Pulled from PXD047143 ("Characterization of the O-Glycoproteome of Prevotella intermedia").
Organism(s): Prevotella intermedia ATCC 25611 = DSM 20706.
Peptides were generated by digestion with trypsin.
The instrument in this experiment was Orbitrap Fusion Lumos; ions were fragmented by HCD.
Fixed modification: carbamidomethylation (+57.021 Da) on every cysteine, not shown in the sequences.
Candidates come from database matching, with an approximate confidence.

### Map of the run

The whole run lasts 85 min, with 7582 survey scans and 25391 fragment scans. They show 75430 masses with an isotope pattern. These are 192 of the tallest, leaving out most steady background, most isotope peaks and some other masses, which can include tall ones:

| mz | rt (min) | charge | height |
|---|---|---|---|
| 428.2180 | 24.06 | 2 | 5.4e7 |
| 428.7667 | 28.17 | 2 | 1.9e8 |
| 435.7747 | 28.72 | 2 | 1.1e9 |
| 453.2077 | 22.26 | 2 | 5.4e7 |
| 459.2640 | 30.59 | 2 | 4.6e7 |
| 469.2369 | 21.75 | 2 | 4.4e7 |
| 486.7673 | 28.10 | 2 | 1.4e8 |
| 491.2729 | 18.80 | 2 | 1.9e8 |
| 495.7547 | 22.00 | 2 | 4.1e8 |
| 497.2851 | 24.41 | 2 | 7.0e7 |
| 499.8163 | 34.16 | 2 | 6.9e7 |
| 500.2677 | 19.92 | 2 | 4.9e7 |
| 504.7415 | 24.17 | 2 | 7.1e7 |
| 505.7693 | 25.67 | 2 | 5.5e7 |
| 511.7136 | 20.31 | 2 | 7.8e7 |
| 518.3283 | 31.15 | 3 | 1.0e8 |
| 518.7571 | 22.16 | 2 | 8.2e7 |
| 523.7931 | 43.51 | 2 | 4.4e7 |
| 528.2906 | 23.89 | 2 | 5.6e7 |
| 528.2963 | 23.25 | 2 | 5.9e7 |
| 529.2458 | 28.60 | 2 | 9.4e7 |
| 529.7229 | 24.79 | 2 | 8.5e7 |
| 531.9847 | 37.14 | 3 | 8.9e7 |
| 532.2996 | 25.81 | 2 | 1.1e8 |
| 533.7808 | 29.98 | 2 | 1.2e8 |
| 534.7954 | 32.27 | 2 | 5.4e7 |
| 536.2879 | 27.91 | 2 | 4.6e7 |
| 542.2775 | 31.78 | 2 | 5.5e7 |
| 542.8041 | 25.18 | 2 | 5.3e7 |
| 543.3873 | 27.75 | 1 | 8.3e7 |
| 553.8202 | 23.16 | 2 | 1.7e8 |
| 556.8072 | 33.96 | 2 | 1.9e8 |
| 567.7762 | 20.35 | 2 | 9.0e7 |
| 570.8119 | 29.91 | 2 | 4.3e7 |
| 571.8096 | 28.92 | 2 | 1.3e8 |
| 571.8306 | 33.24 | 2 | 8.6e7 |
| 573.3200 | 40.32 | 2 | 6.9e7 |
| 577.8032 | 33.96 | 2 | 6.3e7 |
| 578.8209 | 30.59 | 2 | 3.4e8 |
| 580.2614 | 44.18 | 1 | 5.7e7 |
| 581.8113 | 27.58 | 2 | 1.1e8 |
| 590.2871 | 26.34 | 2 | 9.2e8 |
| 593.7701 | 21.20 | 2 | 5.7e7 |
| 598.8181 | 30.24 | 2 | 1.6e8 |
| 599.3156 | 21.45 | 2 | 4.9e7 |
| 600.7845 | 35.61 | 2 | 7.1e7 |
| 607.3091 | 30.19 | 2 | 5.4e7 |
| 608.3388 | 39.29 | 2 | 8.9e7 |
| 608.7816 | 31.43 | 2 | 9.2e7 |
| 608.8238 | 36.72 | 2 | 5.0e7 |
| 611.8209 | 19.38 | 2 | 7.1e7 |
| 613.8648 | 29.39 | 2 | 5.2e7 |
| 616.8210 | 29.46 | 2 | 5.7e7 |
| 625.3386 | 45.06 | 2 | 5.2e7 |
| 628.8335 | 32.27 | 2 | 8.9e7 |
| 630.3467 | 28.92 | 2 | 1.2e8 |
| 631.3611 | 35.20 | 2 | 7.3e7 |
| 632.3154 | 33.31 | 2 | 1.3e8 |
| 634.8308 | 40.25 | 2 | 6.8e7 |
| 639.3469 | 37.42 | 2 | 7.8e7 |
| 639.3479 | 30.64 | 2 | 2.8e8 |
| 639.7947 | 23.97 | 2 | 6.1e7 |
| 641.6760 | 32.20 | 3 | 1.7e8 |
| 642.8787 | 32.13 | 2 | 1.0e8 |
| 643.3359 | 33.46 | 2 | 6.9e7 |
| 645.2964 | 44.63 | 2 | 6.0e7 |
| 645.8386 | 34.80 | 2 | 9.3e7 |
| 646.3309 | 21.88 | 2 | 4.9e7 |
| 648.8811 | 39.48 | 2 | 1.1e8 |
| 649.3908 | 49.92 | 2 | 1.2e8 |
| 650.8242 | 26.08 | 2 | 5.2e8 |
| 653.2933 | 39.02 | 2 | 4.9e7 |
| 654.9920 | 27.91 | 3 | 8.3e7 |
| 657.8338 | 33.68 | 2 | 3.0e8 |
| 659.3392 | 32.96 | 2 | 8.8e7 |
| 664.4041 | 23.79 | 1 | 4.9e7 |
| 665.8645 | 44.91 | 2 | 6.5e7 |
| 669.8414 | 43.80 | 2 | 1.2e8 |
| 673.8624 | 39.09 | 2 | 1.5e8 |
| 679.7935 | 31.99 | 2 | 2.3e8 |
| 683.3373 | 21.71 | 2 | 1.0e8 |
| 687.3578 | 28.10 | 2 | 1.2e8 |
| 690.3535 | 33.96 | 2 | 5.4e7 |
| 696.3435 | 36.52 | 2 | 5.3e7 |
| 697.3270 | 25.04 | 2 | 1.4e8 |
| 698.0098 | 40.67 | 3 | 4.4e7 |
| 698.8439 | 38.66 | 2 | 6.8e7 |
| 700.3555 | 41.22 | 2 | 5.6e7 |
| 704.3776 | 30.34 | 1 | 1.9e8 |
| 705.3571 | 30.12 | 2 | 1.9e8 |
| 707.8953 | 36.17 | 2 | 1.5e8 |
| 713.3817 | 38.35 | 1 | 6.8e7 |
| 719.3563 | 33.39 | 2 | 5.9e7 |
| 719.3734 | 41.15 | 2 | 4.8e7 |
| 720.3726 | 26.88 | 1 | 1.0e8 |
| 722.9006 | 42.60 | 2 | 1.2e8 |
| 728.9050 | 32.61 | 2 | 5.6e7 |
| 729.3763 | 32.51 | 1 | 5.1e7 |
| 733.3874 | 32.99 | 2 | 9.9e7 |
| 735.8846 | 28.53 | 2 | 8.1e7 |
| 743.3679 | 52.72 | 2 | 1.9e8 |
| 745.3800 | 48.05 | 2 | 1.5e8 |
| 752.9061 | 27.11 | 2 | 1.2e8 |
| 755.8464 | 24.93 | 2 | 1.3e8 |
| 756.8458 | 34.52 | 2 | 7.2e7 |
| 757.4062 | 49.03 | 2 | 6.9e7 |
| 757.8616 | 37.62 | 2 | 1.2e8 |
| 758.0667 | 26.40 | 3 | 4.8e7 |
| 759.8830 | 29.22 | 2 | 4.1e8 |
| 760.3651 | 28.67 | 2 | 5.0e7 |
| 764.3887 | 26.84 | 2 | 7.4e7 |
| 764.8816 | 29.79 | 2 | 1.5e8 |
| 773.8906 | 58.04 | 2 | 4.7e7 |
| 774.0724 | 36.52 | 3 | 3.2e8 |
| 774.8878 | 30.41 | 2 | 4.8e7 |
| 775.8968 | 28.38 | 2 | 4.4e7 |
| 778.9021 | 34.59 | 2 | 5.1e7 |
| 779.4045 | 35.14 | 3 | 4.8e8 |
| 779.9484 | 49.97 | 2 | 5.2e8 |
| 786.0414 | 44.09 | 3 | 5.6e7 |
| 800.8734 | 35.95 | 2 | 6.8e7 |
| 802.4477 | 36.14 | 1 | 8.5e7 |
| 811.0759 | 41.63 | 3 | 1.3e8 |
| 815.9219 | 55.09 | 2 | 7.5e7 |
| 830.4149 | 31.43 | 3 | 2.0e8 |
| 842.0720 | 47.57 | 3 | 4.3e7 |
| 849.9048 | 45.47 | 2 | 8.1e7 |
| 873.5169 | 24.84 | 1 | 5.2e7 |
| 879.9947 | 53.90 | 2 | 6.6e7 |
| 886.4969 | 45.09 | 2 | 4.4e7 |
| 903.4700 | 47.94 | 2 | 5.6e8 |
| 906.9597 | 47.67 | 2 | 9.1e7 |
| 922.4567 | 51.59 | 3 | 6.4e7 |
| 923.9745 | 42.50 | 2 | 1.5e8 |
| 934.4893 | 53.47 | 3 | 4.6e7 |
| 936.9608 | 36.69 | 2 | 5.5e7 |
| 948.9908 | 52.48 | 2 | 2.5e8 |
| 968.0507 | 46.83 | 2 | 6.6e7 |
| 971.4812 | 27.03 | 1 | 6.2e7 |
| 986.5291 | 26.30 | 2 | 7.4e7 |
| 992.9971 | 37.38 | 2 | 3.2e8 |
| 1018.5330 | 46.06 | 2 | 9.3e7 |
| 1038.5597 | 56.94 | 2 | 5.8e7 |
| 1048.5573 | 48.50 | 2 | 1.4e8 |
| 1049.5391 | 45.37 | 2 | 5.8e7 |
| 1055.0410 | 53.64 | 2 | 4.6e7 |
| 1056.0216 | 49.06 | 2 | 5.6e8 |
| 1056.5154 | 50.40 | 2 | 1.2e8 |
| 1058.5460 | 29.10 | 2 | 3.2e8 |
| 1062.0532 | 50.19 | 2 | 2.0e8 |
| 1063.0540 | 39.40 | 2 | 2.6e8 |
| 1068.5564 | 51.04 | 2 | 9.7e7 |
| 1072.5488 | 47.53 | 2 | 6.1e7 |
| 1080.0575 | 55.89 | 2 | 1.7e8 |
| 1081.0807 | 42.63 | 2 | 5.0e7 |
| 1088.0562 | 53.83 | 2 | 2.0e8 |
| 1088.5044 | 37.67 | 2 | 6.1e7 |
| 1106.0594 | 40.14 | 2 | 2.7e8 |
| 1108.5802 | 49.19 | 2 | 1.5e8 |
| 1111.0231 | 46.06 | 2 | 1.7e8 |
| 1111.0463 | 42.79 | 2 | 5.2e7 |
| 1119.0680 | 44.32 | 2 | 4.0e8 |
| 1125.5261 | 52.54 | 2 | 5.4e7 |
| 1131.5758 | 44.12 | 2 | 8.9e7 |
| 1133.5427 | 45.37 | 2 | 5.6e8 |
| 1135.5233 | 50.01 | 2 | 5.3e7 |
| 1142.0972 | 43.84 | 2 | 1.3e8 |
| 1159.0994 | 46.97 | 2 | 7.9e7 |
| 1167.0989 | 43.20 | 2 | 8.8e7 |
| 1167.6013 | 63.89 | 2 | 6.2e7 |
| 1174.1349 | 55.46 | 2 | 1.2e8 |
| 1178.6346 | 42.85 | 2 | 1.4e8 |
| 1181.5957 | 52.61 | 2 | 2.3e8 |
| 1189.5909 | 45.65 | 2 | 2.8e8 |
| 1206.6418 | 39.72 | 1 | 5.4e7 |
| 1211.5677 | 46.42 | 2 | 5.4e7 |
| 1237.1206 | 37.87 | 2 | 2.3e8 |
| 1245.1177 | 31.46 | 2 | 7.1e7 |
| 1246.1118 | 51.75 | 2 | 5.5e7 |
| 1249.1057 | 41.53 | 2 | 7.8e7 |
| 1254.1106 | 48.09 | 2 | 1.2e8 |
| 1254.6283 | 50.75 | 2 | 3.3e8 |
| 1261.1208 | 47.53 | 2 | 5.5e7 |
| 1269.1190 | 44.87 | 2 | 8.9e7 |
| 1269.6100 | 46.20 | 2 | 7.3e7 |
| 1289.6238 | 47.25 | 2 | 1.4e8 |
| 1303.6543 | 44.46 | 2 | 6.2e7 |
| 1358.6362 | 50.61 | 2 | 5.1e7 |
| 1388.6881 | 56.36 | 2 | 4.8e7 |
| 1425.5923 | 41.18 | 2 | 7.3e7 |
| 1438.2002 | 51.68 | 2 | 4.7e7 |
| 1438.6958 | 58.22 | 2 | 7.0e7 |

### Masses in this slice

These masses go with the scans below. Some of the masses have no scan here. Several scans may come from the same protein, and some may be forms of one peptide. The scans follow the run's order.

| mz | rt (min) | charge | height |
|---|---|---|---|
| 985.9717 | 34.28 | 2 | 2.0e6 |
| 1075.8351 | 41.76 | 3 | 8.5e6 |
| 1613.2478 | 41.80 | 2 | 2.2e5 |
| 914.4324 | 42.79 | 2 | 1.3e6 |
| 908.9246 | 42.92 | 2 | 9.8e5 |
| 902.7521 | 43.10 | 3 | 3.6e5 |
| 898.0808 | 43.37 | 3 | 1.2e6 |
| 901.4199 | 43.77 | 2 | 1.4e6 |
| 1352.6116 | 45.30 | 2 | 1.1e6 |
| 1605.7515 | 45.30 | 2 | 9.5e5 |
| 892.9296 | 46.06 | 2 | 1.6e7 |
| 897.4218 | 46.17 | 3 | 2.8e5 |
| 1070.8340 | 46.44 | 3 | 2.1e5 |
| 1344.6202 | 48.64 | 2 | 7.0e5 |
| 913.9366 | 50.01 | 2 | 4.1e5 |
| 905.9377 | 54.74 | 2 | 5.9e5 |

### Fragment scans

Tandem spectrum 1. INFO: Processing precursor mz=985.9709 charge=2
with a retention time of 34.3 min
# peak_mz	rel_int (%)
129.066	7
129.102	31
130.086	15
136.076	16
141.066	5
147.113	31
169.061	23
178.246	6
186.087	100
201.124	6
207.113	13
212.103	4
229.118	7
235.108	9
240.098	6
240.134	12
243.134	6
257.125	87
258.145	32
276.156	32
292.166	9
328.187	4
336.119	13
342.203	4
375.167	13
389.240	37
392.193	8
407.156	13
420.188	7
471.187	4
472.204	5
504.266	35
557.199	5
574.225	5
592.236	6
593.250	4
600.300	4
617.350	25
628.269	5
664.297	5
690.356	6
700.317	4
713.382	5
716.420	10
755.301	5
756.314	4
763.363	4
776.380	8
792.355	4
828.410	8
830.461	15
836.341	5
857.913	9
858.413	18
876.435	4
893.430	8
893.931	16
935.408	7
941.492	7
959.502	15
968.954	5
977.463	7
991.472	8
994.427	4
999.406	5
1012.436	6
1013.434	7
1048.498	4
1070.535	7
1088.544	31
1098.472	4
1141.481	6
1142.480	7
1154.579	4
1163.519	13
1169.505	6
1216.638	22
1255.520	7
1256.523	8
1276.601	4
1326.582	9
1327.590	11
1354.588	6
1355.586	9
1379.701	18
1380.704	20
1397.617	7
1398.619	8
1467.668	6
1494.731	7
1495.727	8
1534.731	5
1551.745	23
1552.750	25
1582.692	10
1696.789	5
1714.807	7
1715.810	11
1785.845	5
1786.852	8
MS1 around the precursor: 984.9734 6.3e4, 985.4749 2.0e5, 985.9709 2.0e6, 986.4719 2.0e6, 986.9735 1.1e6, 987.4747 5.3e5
Rank 1: GQAYGDYKEENVLDLEK
Est. probability: 99%
Peak labels:
  129.102 y1-H2O
  130.086 y1-NH3
  136.076 imm Y
  147.113 y1
  169.061 b2-NH3
  186.087 b2
  201.124 internal LD-CO
  207.113 internal AY-CO
  229.118 internal LD
  235.108 internal AY
  240.098 b3-NH3
  243.134 internal LE
  257.125 b3
  258.145 y2-H2O
  276.156 y2
  292.166 internal YK
  328.187 internal VLD
  336.119 internal YGD
  342.203 internal LDL
  389.240 y3
  392.193 a4
  407.156 internal AYGD
  420.188 b4
  472.204 internal EENV
  504.266 y4
  574.225 b6-H2O
  592.236 b6
  617.350 y5
  628.269 b11 2+
  690.356 y11 2+
  716.420 y6
  755.301 b7
  776.380 y13 2+
  830.461 y7
  857.913 y14 2+
  858.413 y14 2+ iso1
  893.430 y15 2+
  893.931 y15 2+ iso1
  941.492 y8-H2O
  959.502 y8
  977.463 precursor-NH3 2+
  994.427 b9-H2O
  1012.436 b9
  1013.434 b9 iso1
  1070.535 y9-H2O
  1088.544 y9
  1141.481 b10
  1142.480 b10 iso1
  1216.638 y10
  1255.520 b11
  1256.523 b11 iso1
  1354.588 b12
  1355.586 b12 iso1
  1379.701 y11
  1380.704 y11 iso1
  1467.668 b13
  1494.731 y12
  1495.727 y12 iso1
  1534.731 y13-NH3
  1551.745 y13
  1552.750 y13 iso1
  1582.692 b14
  1696.789 y14-H2O
  1714.807 y14
  1715.810 y14 iso1
  1785.845 y15
  1786.852 y15 iso1

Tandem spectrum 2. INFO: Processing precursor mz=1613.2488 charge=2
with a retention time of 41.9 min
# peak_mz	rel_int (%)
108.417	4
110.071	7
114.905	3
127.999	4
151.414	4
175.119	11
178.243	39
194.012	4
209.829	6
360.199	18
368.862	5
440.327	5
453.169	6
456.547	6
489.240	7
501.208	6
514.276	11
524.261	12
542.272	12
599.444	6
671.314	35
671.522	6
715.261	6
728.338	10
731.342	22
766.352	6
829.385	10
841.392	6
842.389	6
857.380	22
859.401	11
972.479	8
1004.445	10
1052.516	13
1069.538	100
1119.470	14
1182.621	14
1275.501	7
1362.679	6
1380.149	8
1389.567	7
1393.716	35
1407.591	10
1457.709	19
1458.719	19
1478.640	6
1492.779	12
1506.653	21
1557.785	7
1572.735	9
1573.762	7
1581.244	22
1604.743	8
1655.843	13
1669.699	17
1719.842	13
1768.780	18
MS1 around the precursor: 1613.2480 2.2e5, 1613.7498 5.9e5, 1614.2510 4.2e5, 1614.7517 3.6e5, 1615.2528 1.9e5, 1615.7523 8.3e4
Rank 1: AVFSHEGEFDSSNVYVGAM[Oxidation]IPLQNQEGQR
Est. probability: 99%
Peak labels:
  110.071 imm H
  175.119 y1
  360.199 y3
  453.169 internal HEGE
  489.240 y4
  501.208 internal FSHE
  514.276 a5
  524.261 b5-H2O
  542.272 b5
  671.314 b6
  728.338 b7
  731.342 y6
  829.385 a8
  841.392 y7-H2O
  842.389 y7-H2O iso1
  857.380 b8
  859.401 y7
  972.479 y8
  1004.445 b9
  1052.516 y9-NH3
  1069.538 y9
  1119.470 b10
  1182.621 y10
  1389.567 b13-H2O
  1393.716 y13-CH4SO
  1407.591 b13
  1457.709 y13
  1458.719 y13 iso1
  1492.779 y14-CH4SO
  1506.653 b14
  1581.244 precursor-CH4SO 2+
  1604.743 precursor-NH3 2+
  1655.843 y15-CH4SO
  1669.699 b15
  1719.842 y15
  1768.780 b16

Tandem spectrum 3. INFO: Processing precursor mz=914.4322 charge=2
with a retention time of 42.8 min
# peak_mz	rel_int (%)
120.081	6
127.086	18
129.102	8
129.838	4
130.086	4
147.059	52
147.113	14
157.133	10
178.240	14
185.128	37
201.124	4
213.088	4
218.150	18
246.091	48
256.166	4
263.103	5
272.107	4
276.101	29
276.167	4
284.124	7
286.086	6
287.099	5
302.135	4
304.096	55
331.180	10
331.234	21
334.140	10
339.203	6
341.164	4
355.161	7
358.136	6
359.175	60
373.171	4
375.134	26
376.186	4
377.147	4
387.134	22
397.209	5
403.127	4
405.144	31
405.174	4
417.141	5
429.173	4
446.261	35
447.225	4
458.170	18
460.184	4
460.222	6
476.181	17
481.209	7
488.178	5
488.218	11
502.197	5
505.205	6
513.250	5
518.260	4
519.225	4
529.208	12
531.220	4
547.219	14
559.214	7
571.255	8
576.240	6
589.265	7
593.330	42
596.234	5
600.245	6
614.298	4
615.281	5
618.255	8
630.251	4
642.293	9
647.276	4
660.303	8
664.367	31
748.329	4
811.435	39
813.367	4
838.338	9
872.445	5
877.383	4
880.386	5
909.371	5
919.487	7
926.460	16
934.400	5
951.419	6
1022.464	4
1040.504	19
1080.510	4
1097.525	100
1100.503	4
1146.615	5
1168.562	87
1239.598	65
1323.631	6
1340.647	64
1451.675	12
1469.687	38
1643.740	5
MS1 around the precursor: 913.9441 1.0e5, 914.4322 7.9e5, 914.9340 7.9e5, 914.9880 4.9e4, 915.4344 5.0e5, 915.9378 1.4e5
Rank 1: no reliable match

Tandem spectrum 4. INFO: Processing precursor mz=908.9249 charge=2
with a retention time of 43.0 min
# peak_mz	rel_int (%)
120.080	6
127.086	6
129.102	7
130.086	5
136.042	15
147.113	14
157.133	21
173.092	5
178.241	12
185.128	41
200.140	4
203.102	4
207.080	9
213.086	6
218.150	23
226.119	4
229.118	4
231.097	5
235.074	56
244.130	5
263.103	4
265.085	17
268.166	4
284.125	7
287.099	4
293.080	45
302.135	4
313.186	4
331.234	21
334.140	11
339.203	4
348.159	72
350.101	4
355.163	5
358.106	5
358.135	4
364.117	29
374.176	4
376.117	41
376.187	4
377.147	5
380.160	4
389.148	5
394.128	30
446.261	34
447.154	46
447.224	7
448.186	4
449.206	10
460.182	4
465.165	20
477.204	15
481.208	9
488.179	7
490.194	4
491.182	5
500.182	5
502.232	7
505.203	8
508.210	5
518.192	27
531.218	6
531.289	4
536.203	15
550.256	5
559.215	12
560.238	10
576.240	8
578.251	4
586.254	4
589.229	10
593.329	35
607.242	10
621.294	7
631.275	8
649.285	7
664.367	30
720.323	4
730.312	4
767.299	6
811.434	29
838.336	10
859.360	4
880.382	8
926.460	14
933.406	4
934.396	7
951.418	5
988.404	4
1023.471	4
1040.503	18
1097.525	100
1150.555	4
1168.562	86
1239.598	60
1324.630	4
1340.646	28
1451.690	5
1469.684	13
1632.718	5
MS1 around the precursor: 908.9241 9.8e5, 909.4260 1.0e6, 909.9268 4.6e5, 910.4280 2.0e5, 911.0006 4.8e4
Rank 1: IAM[Dioxidation]ETAAGNDFAFDLAK
Est. probability: 90%
Peak labels:
  120.080 imm F
  129.102 y1-H2O
  130.086 y1-NH3
  147.113 y1
  157.133 a2
  173.092 internal TA
  185.128 b2
  200.140 y2-H2O
  203.102 internal ET-CO
  207.080 internal AM[Dioxidation]-CO
  213.086 internal ET-H2O
  218.150 y2
  226.119 internal TAA-H2O
  229.118 internal DL
  231.097 internal ET
  235.074 internal AM[Dioxidation]
  244.130 internal TAA
  263.103 internal DF
  265.085 internal M[Dioxidation]E-CO
  284.125 internal ETA-H2O
  287.099 internal GND
  293.080 internal M[Dioxidation]E
  302.135 internal ETA
  331.234 y3
  334.140 internal DFA
  348.159 b3
  358.135 internal AGND
  364.117 internal AM[Dioxidation]E
  376.117 internal M[Dioxidation]ET-H2O
  376.187 internal FDL
  377.147 internal NDF
  394.128 internal M[Dioxidation]ET
  446.261 y4
  447.224 internal AFDL
  449.206 a4
  465.165 internal AM[Dioxidation]ET
  477.204 b4
  481.208 internal DFAF
  550.256 a5
  560.238 b5-H2O
  578.251 b5
  593.329 y5
  621.294 a6
  631.275 b6-H2O
  649.285 b6
  664.367 y6
  720.323 b7
  811.434 y7
  926.460 y8
  988.404 b10-H2O
  1023.471 y9-NH3
  1040.503 y9
  1097.525 y10
  1150.555 y11-H2O
  1168.562 y11
  1239.598 y12
  1340.646 y13
  1451.690 y14-H2O
  1469.684 y14
  1632.718 y15

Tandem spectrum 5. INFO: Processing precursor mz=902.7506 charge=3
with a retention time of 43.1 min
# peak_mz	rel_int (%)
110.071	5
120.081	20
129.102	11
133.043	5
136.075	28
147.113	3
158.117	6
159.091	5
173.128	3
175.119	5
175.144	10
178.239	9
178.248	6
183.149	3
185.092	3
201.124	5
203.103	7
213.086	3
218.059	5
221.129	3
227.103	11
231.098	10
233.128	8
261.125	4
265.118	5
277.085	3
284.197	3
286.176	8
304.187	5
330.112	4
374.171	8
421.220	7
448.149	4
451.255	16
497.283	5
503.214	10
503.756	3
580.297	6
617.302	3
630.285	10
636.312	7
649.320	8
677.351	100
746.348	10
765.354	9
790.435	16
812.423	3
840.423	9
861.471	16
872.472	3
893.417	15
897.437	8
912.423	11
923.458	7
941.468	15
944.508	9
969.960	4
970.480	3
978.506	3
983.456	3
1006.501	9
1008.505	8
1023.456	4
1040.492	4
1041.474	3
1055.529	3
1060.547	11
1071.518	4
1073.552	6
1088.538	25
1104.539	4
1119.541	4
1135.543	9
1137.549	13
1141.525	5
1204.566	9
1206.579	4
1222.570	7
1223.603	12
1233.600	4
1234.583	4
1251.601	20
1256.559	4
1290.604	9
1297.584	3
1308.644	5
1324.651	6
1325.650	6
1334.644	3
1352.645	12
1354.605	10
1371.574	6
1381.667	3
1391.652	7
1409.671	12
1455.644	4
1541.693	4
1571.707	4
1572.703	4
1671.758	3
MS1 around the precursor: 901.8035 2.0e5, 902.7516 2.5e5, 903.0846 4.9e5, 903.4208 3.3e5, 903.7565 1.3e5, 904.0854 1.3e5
Rank 1: TEENRPLTFYTGCEM[Oxidation]ALPE[Methyl]FE[Methyl]K
Est. probability: 30%
Next best: TEENRPLTFYTGCEM[Oxidation]ALPEFE[Methyl]K[Methyl] (prob. 25%)
Peak labels (best match):
  120.081 imm F
  129.102 y1-H2O
  133.043 imm C(cam)
  136.075 imm Y
  147.113 y1
  203.103 a2
  213.086 b2-H2O
  218.059 internal GC
  231.098 b2
  265.118 internal YT
  277.085 internal EM[Oxidation]
  448.149 internal TGCE
  580.297 y4
  617.302 b10-H2O 2+
  630.285 b5
  677.351 y5
  790.435 y6
  812.423 a7
  840.423 b7
  861.471 y7
  923.458 b8-H2O
  941.468 b8
  944.508 y8-CH4SO
  1008.505 y8
  1060.547 a9
  1071.518 b9-NH3
  1073.552 y9-CH4SO
  1088.538 b9
  1119.541 y9-H2O
  1137.549 y9
  1223.603 a10
  1233.600 b10-H2O
  1234.583 b10-NH3
  1251.601 b10
  1290.604 y11-CH4SO
  1297.584 y10
  1324.651 a11
  1325.650 a11 iso1
  1334.644 b11-H2O
  1352.645 b11
  1354.605 y11
  1381.667 a12
  1391.652 b12-H2O
  1409.671 b12
  1455.644 y12

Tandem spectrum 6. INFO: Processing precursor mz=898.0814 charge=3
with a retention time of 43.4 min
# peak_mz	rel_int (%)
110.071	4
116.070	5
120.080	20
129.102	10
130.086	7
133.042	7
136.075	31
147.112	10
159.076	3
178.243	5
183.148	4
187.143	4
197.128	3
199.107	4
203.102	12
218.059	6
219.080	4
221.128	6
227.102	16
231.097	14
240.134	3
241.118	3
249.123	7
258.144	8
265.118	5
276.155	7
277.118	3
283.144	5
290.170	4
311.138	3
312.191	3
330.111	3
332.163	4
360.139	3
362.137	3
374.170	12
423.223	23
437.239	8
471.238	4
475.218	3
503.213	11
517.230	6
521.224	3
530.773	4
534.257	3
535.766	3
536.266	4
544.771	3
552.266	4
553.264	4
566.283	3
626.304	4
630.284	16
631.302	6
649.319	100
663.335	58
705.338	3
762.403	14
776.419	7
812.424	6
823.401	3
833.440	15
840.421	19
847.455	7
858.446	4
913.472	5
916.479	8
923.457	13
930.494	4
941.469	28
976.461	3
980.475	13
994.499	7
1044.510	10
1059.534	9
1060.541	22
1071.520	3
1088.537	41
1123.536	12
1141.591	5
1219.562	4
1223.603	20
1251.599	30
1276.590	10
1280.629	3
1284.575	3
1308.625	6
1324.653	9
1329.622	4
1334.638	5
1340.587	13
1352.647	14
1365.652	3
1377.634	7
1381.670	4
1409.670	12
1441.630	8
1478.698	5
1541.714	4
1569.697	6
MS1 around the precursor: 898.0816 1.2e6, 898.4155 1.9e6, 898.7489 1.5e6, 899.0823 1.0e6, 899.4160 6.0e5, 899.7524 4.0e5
Rank 1: TEENRPLTFYTGCE[Methyl]M[Oxidation]ALPEFEK
Est. probability: 90%
Peak labels:
  120.080 imm F
  129.102 y1-H2O
  130.086 y1-NH3
  133.042 imm C(cam)
  136.075 imm Y
  147.112 y1
  159.076 internal TG
  199.107 internal PE-CO
  203.102 a2
  218.059 internal GC
  219.080 internal M[Oxidation]A
  221.128 internal TF-CO
  227.102 internal PE
  231.097 b2
  249.123 internal TF
  258.144 y2-H2O
  265.118 internal YT
  276.155 y2
  277.118 internal EF
  283.144 internal FY-CO
  311.138 internal FY
  312.191 internal PLT
  332.163 internal M[Oxidation]AL
  360.139 b3
  362.137 internal E[Methyl]M[Oxidation]A
  374.170 internal PEF
  423.223 y3
  471.238 b8 2+
  475.218 internal E[Methyl]M[Oxidation]AL
  503.213 internal PEFE
  534.257 y4-H2O
  535.766 b9-H2O 2+
  536.266 b9-H2O 2+ iso1
  544.771 b9 2+
  552.266 y4
  553.264 y9-H2O 2+
  626.304 b10 2+
  630.284 b5
  631.302 y5-H2O
  649.319 y5
  705.338 b12 2+
  762.403 y6
  812.424 a7
  823.401 b7-NH3
  833.440 y7
  840.421 b7
  913.472 a8
  916.479 y8-CH4SO
  923.457 b8-H2O
  941.469 b8
  980.475 y8
  1059.534 y9-CH4SO
  1060.541 a9
  1088.537 b9
  1123.536 y9
  1219.562 y10-CH4SO
  1223.603 a10
  1251.599 b10
  1276.590 y11-CH4SO
  1324.653 a11
  1334.638 b11-H2O
  1340.587 y11
  1352.647 b11
  1377.634 y12-CH4SO
  1381.670 a12
  1409.670 b12
  1441.630 y12
  1541.714 a13
  1569.697 b13

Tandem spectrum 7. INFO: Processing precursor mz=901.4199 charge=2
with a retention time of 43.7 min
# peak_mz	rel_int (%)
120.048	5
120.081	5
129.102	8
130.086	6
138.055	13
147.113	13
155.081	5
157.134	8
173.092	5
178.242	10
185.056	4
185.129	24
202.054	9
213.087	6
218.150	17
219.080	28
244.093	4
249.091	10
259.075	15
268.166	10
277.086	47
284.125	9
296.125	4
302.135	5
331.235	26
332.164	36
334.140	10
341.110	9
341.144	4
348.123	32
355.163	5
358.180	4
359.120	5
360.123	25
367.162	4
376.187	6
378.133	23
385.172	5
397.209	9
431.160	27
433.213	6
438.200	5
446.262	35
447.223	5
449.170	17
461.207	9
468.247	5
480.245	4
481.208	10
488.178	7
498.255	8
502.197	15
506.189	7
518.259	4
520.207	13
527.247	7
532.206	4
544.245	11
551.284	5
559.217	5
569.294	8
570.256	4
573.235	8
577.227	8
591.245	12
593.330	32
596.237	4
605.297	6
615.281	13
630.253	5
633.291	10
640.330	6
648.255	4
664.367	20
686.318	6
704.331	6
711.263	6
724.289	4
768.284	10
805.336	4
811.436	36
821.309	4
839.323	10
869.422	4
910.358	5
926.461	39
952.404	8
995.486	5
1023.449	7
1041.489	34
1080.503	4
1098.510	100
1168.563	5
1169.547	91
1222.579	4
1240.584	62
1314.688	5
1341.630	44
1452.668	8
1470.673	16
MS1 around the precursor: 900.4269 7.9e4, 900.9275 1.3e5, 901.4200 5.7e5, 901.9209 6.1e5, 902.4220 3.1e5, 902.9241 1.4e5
Compared with scan 4, this peptide measures about 15.01 Da lighter. Shared peaks include that scan's y1, y2, y3, y4, y5, y6, y7 and y8.
Rank 1: IAM[Oxidation]ETAAGN[Deamidated]DFAFDLAK
Est. probability: 99%
Peak labels:
  120.081 imm F
  129.102 y1-H2O
  130.086 y1-NH3
  147.113 y1
  155.081 internal TA-H2O
  157.134 a2
  173.092 internal TA
  185.129 b2
  218.150 y2
  219.080 internal AM[Oxidation]
  244.093 internal AGN[Deamidated]
  249.091 internal M[Oxidation]E-CO
  259.075 internal M[Oxidation]E-H2O
  268.166 b3-CH4SO
  277.086 internal M[Oxidation]E
  284.125 internal ETA-H2O
  302.135 internal ETA
  331.235 y3
  332.164 b3
  334.140 internal DFA
  348.123 internal AM[Oxidation]E
  359.120 internal AGN[Deamidated]D
  360.123 internal M[Oxidation]ET-H2O
  376.187 internal FDL
  378.133 internal M[Oxidation]ET
  397.209 b4-CH4SO
  433.213 a4
  446.262 y4
  447.223 internal AFDL
  449.170 internal AM[Oxidation]ET
  461.207 b4
  481.208 internal DFAF
  498.255 b5-CH4SO
  544.245 b5-H2O
  569.294 b6-CH4SO
  593.330 y5
  605.297 a6
  615.281 b6-H2O
  633.291 b6
  640.330 b7-CH4SO
  664.367 y6
  686.318 b7-H2O
  704.331 b7
  811.436 y7
  869.422 precursor-CH4SO 2+
  926.461 y8
  1041.489 y9
  1080.503 y10-H2O
  1098.510 y10
  1169.547 y11
  1222.579 y12-H2O
  1240.584 y12
  1341.630 y13
  1452.668 y14-H2O
  1470.673 y14

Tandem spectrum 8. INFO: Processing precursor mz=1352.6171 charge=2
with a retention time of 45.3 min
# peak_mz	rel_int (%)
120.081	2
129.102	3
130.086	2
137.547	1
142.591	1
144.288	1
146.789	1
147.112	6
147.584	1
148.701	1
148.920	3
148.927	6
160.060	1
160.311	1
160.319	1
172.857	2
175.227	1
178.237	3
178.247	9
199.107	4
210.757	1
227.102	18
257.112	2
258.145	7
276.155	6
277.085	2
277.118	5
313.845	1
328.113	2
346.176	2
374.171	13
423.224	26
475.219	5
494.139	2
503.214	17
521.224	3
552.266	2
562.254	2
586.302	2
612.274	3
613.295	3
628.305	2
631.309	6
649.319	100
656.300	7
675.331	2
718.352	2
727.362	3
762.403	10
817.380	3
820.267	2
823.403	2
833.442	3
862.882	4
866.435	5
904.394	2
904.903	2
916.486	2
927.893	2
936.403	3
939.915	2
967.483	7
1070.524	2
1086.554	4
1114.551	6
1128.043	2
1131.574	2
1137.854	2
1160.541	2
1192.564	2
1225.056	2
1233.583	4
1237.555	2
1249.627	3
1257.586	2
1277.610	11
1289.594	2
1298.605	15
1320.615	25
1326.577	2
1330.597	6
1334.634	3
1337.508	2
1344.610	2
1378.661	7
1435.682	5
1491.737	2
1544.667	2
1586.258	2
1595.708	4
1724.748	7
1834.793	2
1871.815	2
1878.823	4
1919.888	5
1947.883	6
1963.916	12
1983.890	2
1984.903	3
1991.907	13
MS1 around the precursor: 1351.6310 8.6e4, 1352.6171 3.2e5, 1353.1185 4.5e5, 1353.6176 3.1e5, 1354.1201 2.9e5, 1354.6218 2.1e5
Against scan 6, the neutral mass is about 12.00 Da heavier. Shared peaks include that scan's y1, y2, y3, y4, y5, y6 and y7.
Rank 1: [Delta:H(2)C(2)]-TEENRPLTFYTGCEM[Oxidation]ALPEFEK
Est. probability: 75%
Peak labels:
  120.081 imm F
  129.102 y1-H2O
  130.086 y1-NH3
  147.112 y1
  199.107 internal PE-CO
  227.102 internal PE
  257.112 b2
  258.145 y2-H2O
  276.155 y2
  277.085 internal EM[Oxidation]
  277.118 internal EF
  374.171 internal PEF
  423.224 y3
  494.139 internal GCEM[Oxidation]
  503.214 internal PEFE
  552.266 y4
  628.305 a5
  631.309 y5-H2O
  649.319 y5
  656.300 b5
  718.352 b12 2+
  762.403 y6
  833.442 y7
  862.882 b14 2+
  866.435 b7
  927.893 b15-NH3 2+
  936.403 b15 2+
  967.483 b8
  1086.554 a9
  1114.551 b9
  1249.627 a10
  1277.610 b10
  1320.615 precursor-CH4SO 2+
  1326.577 y11
  1378.661 b11
  1435.682 b12
  1595.708 b13
  1724.748 b14
  1878.823 b16-CH4SO
  1991.907 b17-CH4SO

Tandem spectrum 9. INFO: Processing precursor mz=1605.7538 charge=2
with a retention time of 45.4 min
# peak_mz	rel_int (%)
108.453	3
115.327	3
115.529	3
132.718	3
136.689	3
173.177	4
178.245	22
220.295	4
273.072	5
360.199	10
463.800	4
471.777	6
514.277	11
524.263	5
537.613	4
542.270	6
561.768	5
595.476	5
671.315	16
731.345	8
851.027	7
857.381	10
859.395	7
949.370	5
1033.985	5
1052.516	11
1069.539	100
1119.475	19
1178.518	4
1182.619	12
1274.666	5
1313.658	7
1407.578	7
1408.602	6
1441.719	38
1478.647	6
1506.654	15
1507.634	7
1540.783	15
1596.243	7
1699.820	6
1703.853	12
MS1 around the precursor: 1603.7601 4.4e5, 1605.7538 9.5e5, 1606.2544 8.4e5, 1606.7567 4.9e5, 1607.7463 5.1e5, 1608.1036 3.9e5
Rank 1: AVFSHEGEFDSSNVYVGAMIPLQNQEGQR with an M+1 precursor
Est. probability: 99%
Peak labels:
  360.199 y3
  514.277 a5
  524.263 b5-H2O
  542.270 b5
  671.315 b6
  731.345 y6
  857.381 b8
  859.395 y7
  1052.516 y9-NH3
  1069.539 y9
  1119.475 b10
  1182.619 y10
  1313.658 y11
  1407.578 b13
  1441.719 y13
  1478.647 a14
  1506.654 b14
  1540.783 y14
  1596.243 precursor-H2O 2+
  1703.853 y15

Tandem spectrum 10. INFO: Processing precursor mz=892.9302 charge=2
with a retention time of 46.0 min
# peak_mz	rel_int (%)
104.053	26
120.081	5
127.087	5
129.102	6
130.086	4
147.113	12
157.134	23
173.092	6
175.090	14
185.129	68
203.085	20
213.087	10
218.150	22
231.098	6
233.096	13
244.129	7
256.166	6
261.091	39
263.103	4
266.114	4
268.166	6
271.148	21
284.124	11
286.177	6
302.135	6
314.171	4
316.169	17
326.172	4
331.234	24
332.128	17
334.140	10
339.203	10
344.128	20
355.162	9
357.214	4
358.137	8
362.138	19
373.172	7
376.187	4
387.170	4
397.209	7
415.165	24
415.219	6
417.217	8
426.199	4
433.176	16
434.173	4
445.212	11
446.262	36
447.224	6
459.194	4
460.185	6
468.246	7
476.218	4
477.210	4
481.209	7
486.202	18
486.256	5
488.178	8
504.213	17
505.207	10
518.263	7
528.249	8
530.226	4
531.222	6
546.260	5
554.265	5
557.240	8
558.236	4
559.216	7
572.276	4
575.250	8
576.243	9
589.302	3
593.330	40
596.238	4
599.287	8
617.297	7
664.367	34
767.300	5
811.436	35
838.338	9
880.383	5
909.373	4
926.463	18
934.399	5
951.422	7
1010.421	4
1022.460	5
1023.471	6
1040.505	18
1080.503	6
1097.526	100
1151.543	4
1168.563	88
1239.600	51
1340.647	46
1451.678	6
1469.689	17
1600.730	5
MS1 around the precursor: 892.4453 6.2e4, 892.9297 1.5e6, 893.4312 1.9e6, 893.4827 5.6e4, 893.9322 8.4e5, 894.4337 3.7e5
Against scan 4, the neutral mass is about 31.99 Da lighter. The peaks in common include scan 4's y7, y8, y9, y10, y11, y12, y13 and y14. Shifted by that mass: scan 4's b3 to 316.169, b4 to 445.212, b5 to 546.260, b6 to 617.297, y15 to 1600.730.
Rank 1: IAMETAAGNDFAFDLAK
Est. probability: 99%
Peak labels:
  104.053 imm M
  120.081 imm F
  129.102 y1-H2O
  130.086 y1-NH3
  147.113 y1
  157.134 a2
  173.092 internal TA
  175.090 internal AM-CO
  185.129 b2
  203.085 internal AM
  213.087 internal ET-H2O
  218.150 y2
  231.098 internal ET
  233.096 internal ME-CO
  244.129 internal TAA
  261.091 internal ME
  263.103 internal DF
  284.124 internal ETA-H2O
  302.135 internal ETA
  316.169 b3
  331.234 y3
  332.128 internal AME
  334.140 internal DFA
  344.128 internal MET-H2O
  358.137 internal AGND
  362.138 internal MET
  373.172 internal ETAA
  376.187 internal FDL
  417.217 a4
  433.176 internal AMET
  445.212 b4
  446.262 y4
  447.224 internal AFDL
  481.209 internal DFAF
  518.263 a5
  528.249 b5-H2O
  546.260 b5
  589.302 a6
  593.330 y5
  599.287 b6-H2O
  617.297 b6
  664.367 y6
  811.436 y7
  926.463 y8
  1023.471 y9-NH3
  1040.505 y9
  1080.503 y10-NH3
  1097.526 y10
  1151.543 y11-NH3
  1168.563 y11
  1239.600 y12
  1340.647 y13
  1451.678 y14-H2O
  1469.689 y14
  1600.730 y15

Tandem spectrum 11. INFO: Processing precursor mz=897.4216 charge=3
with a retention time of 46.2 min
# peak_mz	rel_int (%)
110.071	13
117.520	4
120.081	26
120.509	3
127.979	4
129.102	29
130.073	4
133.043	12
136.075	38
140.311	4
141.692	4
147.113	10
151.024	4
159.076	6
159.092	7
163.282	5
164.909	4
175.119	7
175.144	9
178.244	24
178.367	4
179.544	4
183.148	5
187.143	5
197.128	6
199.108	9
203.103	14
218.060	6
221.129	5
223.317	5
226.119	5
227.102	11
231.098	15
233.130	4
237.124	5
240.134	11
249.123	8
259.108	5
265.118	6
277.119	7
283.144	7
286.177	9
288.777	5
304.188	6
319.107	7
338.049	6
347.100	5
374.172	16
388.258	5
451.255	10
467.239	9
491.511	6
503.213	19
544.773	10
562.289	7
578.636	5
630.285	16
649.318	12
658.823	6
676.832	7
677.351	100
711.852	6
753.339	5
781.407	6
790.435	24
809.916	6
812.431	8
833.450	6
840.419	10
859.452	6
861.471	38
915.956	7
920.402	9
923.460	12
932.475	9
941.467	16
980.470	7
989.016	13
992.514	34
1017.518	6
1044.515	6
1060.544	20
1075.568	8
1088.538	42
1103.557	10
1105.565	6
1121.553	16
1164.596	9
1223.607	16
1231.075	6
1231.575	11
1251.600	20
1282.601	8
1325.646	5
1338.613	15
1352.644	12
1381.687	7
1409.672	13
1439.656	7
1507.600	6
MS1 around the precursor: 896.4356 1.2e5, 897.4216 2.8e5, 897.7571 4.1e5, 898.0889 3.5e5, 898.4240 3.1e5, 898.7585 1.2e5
Compared with scan 6, the neutral mass is about 1.98 Da lighter. Recurring here: that scan's b7, b8, b9, b9 2+, b10, b11, b12 and y1. Shifted by that mass: that scan's y9 to 1121.553, y11 to 1338.613, y12 to 1439.656.
Rank 1: TEENRPLTFYTGCEMALPE[Methyl]FE[Methyl]K
Est. probability: 50%
Next best: TEENRPLTFYTGCEMALPEFE[Methyl]K[Methyl] (prob. 5%)
Peak labels (best match):
  120.081 imm F
  129.102 y1-H2O
  133.043 imm C(cam)
  136.075 imm Y
  147.113 y1
  159.076 internal TG
  203.103 a2
  218.060 internal GC
  221.129 internal TF-CO
  231.098 b2
  237.124 internal YT-CO
  249.123 internal TF
  265.118 internal YT
  319.107 internal TGC
  347.100 internal GCE
  544.773 b9 2+
  562.289 y4-H2O
  630.285 b5
  676.832 b11 2+
  677.351 y5
  790.435 y6
  812.431 a7
  840.419 b7
  861.471 y7
  923.460 b8-H2O
  941.467 b8
  992.514 y8
  1060.544 a9
  1088.538 b9
  1121.553 y9
  1223.607 a10
  1251.600 b10
  1338.613 y11
  1352.644 b11
  1409.672 b12
  1439.656 y12

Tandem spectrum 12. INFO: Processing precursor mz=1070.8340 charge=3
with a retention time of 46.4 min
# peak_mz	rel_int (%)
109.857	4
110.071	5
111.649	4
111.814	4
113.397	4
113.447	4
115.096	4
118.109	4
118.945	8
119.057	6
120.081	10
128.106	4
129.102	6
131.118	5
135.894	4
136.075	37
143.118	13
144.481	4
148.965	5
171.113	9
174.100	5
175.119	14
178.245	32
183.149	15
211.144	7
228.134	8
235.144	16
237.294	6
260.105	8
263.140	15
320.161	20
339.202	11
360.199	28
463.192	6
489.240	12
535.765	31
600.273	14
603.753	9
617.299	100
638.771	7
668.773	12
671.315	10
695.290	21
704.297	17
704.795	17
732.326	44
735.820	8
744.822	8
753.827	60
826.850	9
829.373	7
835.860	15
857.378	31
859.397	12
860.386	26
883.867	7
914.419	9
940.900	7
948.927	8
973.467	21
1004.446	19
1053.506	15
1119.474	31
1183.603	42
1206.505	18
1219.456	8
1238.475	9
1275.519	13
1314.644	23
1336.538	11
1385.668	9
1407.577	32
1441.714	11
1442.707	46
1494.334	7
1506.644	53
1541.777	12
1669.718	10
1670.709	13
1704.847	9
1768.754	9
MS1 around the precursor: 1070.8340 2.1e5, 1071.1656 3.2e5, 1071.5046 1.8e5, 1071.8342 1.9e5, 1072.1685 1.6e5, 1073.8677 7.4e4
Relative to scan 2, the neutral mass is about 15.00 Da lighter. Recurring here: scan 2's b9, b10, b13, b14, b15, y1, y3 and y4. Moved by the same mass: that scan's y13 to 1442.707, y15 to 1704.847.
Rank 1: AVFSHEGEFDSSNVYVGAMIPLQN[Deamidated]QEGQR
Est. probability: 98%
Peak labels:
  110.071 imm H
  120.081 imm F
  136.075 imm Y
  143.118 a2
  171.113 b2
  175.119 y1
  183.149 internal IP-CO
  211.144 internal IP
  228.134 internal VGA
  235.144 internal VY-CO
  260.105 internal GAM
  263.140 internal VY
  320.161 internal YVG
  339.202 internal PLQ
  360.199 y3
  489.240 y4
  535.765 y9 2+
  600.273 y5-NH3
  603.753 b11 2+
  617.299 y5
  671.315 b6
  695.290 b13-H2O 2+
  704.297 b13 2+
  704.795 b13 2+ iso1
  732.326 y6
  744.822 b14-H2O 2+
  753.827 b14 2+
  826.850 b15-NH3 2+
  857.378 b8
  860.386 y7
  948.927 b18 2+
  973.467 y8
  1004.446 b9
  1119.474 b10
  1183.603 y10
  1206.505 b11
  1275.519 b12-H2O
  1314.644 y11
  1385.668 y12
  1407.577 b13
  1442.707 y13
  1506.644 b14
  1541.777 y14
  1669.718 b15
  1670.709 b15 iso1
  1704.847 y15

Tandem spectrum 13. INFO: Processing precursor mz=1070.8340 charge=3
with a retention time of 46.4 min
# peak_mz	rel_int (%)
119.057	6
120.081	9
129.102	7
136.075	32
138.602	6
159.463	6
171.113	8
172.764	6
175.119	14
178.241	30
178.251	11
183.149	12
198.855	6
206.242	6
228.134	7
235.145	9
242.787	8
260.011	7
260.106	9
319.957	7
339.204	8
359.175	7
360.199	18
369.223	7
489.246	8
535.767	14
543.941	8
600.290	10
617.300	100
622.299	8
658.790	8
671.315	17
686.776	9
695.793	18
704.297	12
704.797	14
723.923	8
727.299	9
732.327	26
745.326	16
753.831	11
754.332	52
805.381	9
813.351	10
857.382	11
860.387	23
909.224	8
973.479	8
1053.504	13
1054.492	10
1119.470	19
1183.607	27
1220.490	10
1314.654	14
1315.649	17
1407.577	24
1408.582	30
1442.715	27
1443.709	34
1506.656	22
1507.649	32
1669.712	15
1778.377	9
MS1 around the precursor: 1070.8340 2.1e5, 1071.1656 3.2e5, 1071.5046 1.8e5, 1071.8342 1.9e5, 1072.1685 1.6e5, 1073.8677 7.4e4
Same precursor as scan 12 and at about the same time. The peaks in common include that scan's y5, y6, y7, y8, y9 2+, y10, y11 and y13.
Rank 1: AVFSHEGEFDSSNVYVGAMIPLQN[Deamidated]QEGQR
Est. probability: 95%
Peak labels:
  120.081 imm F
  136.075 imm Y
  171.113 b2
  175.119 y1
  228.134 internal VGA
  260.106 internal GAM
  339.204 internal PLQ
  359.175 internal VGAM
  360.199 y3
  489.246 y4
  535.767 y9 2+
  617.300 y5
  671.315 b6
  695.793 b13-NH3 2+
  704.297 b13 2+
  704.797 b13 2+ iso1
  732.327 y6
  745.326 b14-NH3 2+
  753.831 b14 2+
  857.382 b8
  860.387 y7
  973.479 y8
  1053.504 y9-NH3
  1119.470 b10
  1183.607 y10
  1314.654 y11
  1315.649 y11 iso1
  1407.577 b13
  1408.582 b13 iso1
  1442.715 y13
  1443.709 y13 iso1
  1506.656 b14
  1507.649 b14 iso1
  1669.712 b15

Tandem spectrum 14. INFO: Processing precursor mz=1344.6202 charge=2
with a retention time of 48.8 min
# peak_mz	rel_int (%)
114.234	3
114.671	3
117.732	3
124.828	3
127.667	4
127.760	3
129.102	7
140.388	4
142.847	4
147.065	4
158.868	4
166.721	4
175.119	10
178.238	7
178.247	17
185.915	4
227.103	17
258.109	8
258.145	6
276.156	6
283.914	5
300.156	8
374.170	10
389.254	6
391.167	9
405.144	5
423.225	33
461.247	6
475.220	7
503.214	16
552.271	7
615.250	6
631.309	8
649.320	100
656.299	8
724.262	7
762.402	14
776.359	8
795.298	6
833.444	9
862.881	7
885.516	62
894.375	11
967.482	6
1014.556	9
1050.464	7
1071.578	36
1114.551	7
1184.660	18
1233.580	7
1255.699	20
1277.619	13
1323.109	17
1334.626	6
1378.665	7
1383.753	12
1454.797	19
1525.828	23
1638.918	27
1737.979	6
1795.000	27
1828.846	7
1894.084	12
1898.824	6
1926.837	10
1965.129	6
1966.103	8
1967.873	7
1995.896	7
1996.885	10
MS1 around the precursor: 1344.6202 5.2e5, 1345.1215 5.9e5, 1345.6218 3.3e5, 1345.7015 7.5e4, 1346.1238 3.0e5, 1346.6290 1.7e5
Compared with scan 6, the neutral mass is about 4.00 Da lighter. Shared peaks include scan 6's y2, y3, y4, y5, y6 and y7.
Rank 1: [Delta:H(2)C(2)]-TEENRPLTFYTGCEMALPEFEK
Est. probability: 75%
Peak labels:
  129.102 y1-H2O
  258.145 y2-H2O
  276.156 y2
  374.170 internal PEF
  423.225 y3
  503.214 internal PEFE
  552.271 y4
  631.309 y5-H2O
  649.320 y5
  656.299 b5
  762.402 y6
  833.444 y7
  862.881 b14 2+
  967.482 b8
  1114.551 b9
  1277.619 b10
  1378.665 b11
  1926.837 b16

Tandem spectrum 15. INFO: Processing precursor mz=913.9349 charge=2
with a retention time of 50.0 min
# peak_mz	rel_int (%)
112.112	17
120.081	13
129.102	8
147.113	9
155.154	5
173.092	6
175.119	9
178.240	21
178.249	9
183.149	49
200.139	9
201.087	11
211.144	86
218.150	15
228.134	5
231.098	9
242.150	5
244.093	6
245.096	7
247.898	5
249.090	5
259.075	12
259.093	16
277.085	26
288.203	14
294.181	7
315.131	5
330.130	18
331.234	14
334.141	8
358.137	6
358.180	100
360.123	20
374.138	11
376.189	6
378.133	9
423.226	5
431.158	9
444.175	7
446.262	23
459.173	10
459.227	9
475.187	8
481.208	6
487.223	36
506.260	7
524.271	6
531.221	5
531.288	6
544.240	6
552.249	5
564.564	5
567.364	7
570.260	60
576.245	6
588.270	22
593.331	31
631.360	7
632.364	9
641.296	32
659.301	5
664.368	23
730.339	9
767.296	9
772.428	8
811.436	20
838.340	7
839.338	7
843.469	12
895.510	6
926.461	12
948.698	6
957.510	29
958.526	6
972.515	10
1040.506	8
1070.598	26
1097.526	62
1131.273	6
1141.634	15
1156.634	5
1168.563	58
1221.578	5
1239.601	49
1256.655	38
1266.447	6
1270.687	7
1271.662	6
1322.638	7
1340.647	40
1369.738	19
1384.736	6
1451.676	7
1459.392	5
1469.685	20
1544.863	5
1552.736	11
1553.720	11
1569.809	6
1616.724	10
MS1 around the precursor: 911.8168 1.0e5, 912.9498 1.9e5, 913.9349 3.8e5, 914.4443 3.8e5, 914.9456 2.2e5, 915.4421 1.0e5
Against scan 7, this peptide measures about 25.03 Da heavier. Shared peaks include scan 7's y1, y2, y3, y4, y5, y6, y7 and y8.
Rank 1: [Delta:H(2)C(2)]-IAM[Oxidation]ETAAGNDFAFDLAK
Est. probability: 90%
Peak labels:
  112.112 a1
  120.081 imm F
  129.102 y1-H2O
  147.113 y1
  173.092 internal TA
  183.149 a2
  200.139 y2-H2O
  211.144 b2
  218.150 y2
  231.098 internal ET
  249.090 internal M[Oxidation]E-CO
  259.075 internal M[Oxidation]E-H2O
  277.085 internal M[Oxidation]E
  294.181 b3-CH4SO
  331.234 y3
  334.141 internal DFA
  358.137 internal AGND
  358.180 b3
  360.123 internal M[Oxidation]ET-H2O
  376.189 internal FDL
  378.133 internal M[Oxidation]ET
  423.226 b4-CH4SO
  446.262 y4
  459.227 a4
  481.208 internal DFAF
  487.223 b4
  524.271 b5-CH4SO
  570.260 b5-H2O
  588.270 b5
  593.331 y5
  641.296 b6-H2O
  659.301 b6
  664.368 y6
  730.339 b7
  811.436 y7
  926.461 y8
  1040.506 y9
  1097.526 y10
  1168.563 y11
  1239.601 y12
  1322.638 y13-H2O
  1340.647 y13
  1451.676 y14-H2O
  1469.685 y14
  1552.736 y15-CH4SO
  1616.724 y15

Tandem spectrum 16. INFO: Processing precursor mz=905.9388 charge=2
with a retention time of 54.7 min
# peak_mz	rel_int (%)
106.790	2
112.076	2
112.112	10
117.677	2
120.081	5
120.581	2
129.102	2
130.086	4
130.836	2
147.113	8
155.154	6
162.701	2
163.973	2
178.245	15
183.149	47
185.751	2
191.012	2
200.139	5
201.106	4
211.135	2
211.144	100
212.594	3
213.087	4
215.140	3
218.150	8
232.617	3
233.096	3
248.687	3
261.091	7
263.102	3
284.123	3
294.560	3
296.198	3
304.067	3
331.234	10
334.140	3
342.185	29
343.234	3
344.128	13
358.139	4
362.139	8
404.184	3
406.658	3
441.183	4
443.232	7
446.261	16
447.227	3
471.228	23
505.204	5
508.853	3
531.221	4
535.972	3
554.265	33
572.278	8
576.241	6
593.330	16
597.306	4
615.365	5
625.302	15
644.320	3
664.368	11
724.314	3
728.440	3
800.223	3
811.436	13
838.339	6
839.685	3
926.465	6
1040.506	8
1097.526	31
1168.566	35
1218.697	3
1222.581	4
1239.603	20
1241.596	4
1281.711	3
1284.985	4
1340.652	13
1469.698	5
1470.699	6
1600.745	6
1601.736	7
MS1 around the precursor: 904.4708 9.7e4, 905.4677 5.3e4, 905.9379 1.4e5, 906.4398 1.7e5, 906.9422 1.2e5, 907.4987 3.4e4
Relative to scan 15, this peptide measures about 15.99 Da lighter. The peaks in common include scan 15's y7, y8, y9, y10, y11, y12, y13 and y14. Shifted by that mass: that scan's b3 to 342.185, b4 to 471.228, b5 to 572.278, y15 to 1600.745.
Rank 1: [Delta:H(2)C(2)]-IAMETAAGNDFAFDLAK
Est. probability: 85%
Peak labels:
  112.112 a1
  120.081 imm F
  129.102 y1-H2O
  130.086 y1-NH3
  147.113 y1
  183.149 a2
  200.139 y2-H2O
  211.144 b2
  218.150 y2
  233.096 internal ME-CO
  261.091 internal ME
  263.102 internal DF
  331.234 y3
  334.140 internal DFA
  342.185 b3
  344.128 internal MET-H2O
  358.139 internal AGND
  362.139 internal MET
  443.232 a4
  446.261 y4
  447.227 internal AFDL
  471.228 b4
  554.265 b5-H2O
  572.278 b5
  593.330 y5
  625.302 b6-H2O
  664.368 y6
  811.436 y7
  926.465 y8
  1040.506 y9
  1097.526 y10
  1168.566 y11
  1222.581 y12-NH3
  1239.603 y12
  1340.652 y13
  1469.698 y14
  1470.699 y14 iso1
  1600.745 y15
  1601.736 y15 iso1

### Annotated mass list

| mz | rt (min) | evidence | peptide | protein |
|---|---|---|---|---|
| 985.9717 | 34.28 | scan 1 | GQAYGDYKEENVLDLEK | peptidylprolyl isomerase (A0A2M8TU74) |
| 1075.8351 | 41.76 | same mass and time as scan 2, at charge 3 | AVFSHEGEFDSSNVYVGAM[Oxidation]IPLQNQEGQR | peptidylprolyl isomerase (A0A2M8TU74) |
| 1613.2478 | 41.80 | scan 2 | AVFSHEGEFDSSNVYVGAM[Oxidation]IPLQNQEGQR | peptidylprolyl isomerase (A0A2M8TU74) |
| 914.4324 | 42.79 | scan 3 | not assigned | - |
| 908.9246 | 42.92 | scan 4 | IAM[Dioxidation]ETAAGNDFAFDLAK | peptidylprolyl isomerase (A0A2M8TU74) |
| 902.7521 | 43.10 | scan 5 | TEENRPLTFYTGCEM[Oxidation]ALPE[Methyl]FE[Methyl]K (only a guess) | peptidylprolyl isomerase (A0A2M8TU74), if the peptide is right |
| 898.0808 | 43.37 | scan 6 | TEENRPLTFYTGCE[Methyl]M[Oxidation]ALPEFEK | peptidylprolyl isomerase (A0A2M8TU74) |
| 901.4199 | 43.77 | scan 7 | IAM[Oxidation]ETAAGN[Deamidated]DFAFDLAK | peptidylprolyl isomerase (A0A2M8TU74) |
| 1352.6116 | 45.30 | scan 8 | [Delta:H(2)C(2)]-TEENRPLTFYTGCEM[Oxidation]ALPEFEK (uncertain) | peptidylprolyl isomerase (A0A2M8TU74), if the peptide is right |
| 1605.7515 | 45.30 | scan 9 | AVFSHEGEFDSSNVYVGAMIPLQNQEGQR with an M+1 precursor | peptidylprolyl isomerase (A0A2M8TU74) |
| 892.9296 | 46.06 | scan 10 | IAMETAAGNDFAFDLAK | peptidylprolyl isomerase (A0A2M8TU74) |
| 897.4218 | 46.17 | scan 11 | TEENRPLTFYTGCEMALPE[Methyl]FE[Methyl]K (uncertain) | peptidylprolyl isomerase (A0A2M8TU74), if the peptide is right |
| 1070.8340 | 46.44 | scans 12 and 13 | AVFSHEGEFDSSNVYVGAMIPLQN[Deamidated]QEGQR | peptidylprolyl isomerase (A0A2M8TU74) |
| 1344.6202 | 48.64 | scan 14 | [Delta:H(2)C(2)]-TEENRPLTFYTGCEMALPEFEK (uncertain) | peptidylprolyl isomerase (A0A2M8TU74), if the peptide is right |
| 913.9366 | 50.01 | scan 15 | [Delta:H(2)C(2)]-IAM[Oxidation]ETAAGNDFAFDLAK | peptidylprolyl isomerase (A0A2M8TU74) |
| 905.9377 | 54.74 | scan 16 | [Delta:H(2)C(2)]-IAMETAAGNDFAFDLAK | peptidylprolyl isomerase (A0A2M8TU74) |

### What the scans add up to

- Scans 1, 2, 4, 6, 7, 9, 10, 12, 13, 15 and 16: 4 peptides of peptidylprolyl isomerase (CTM58_04850, A0A2M8TU74). These scans cover residues 29-113 of its 234 residues. Scans 5, 8, 11 and 14 may belong here too.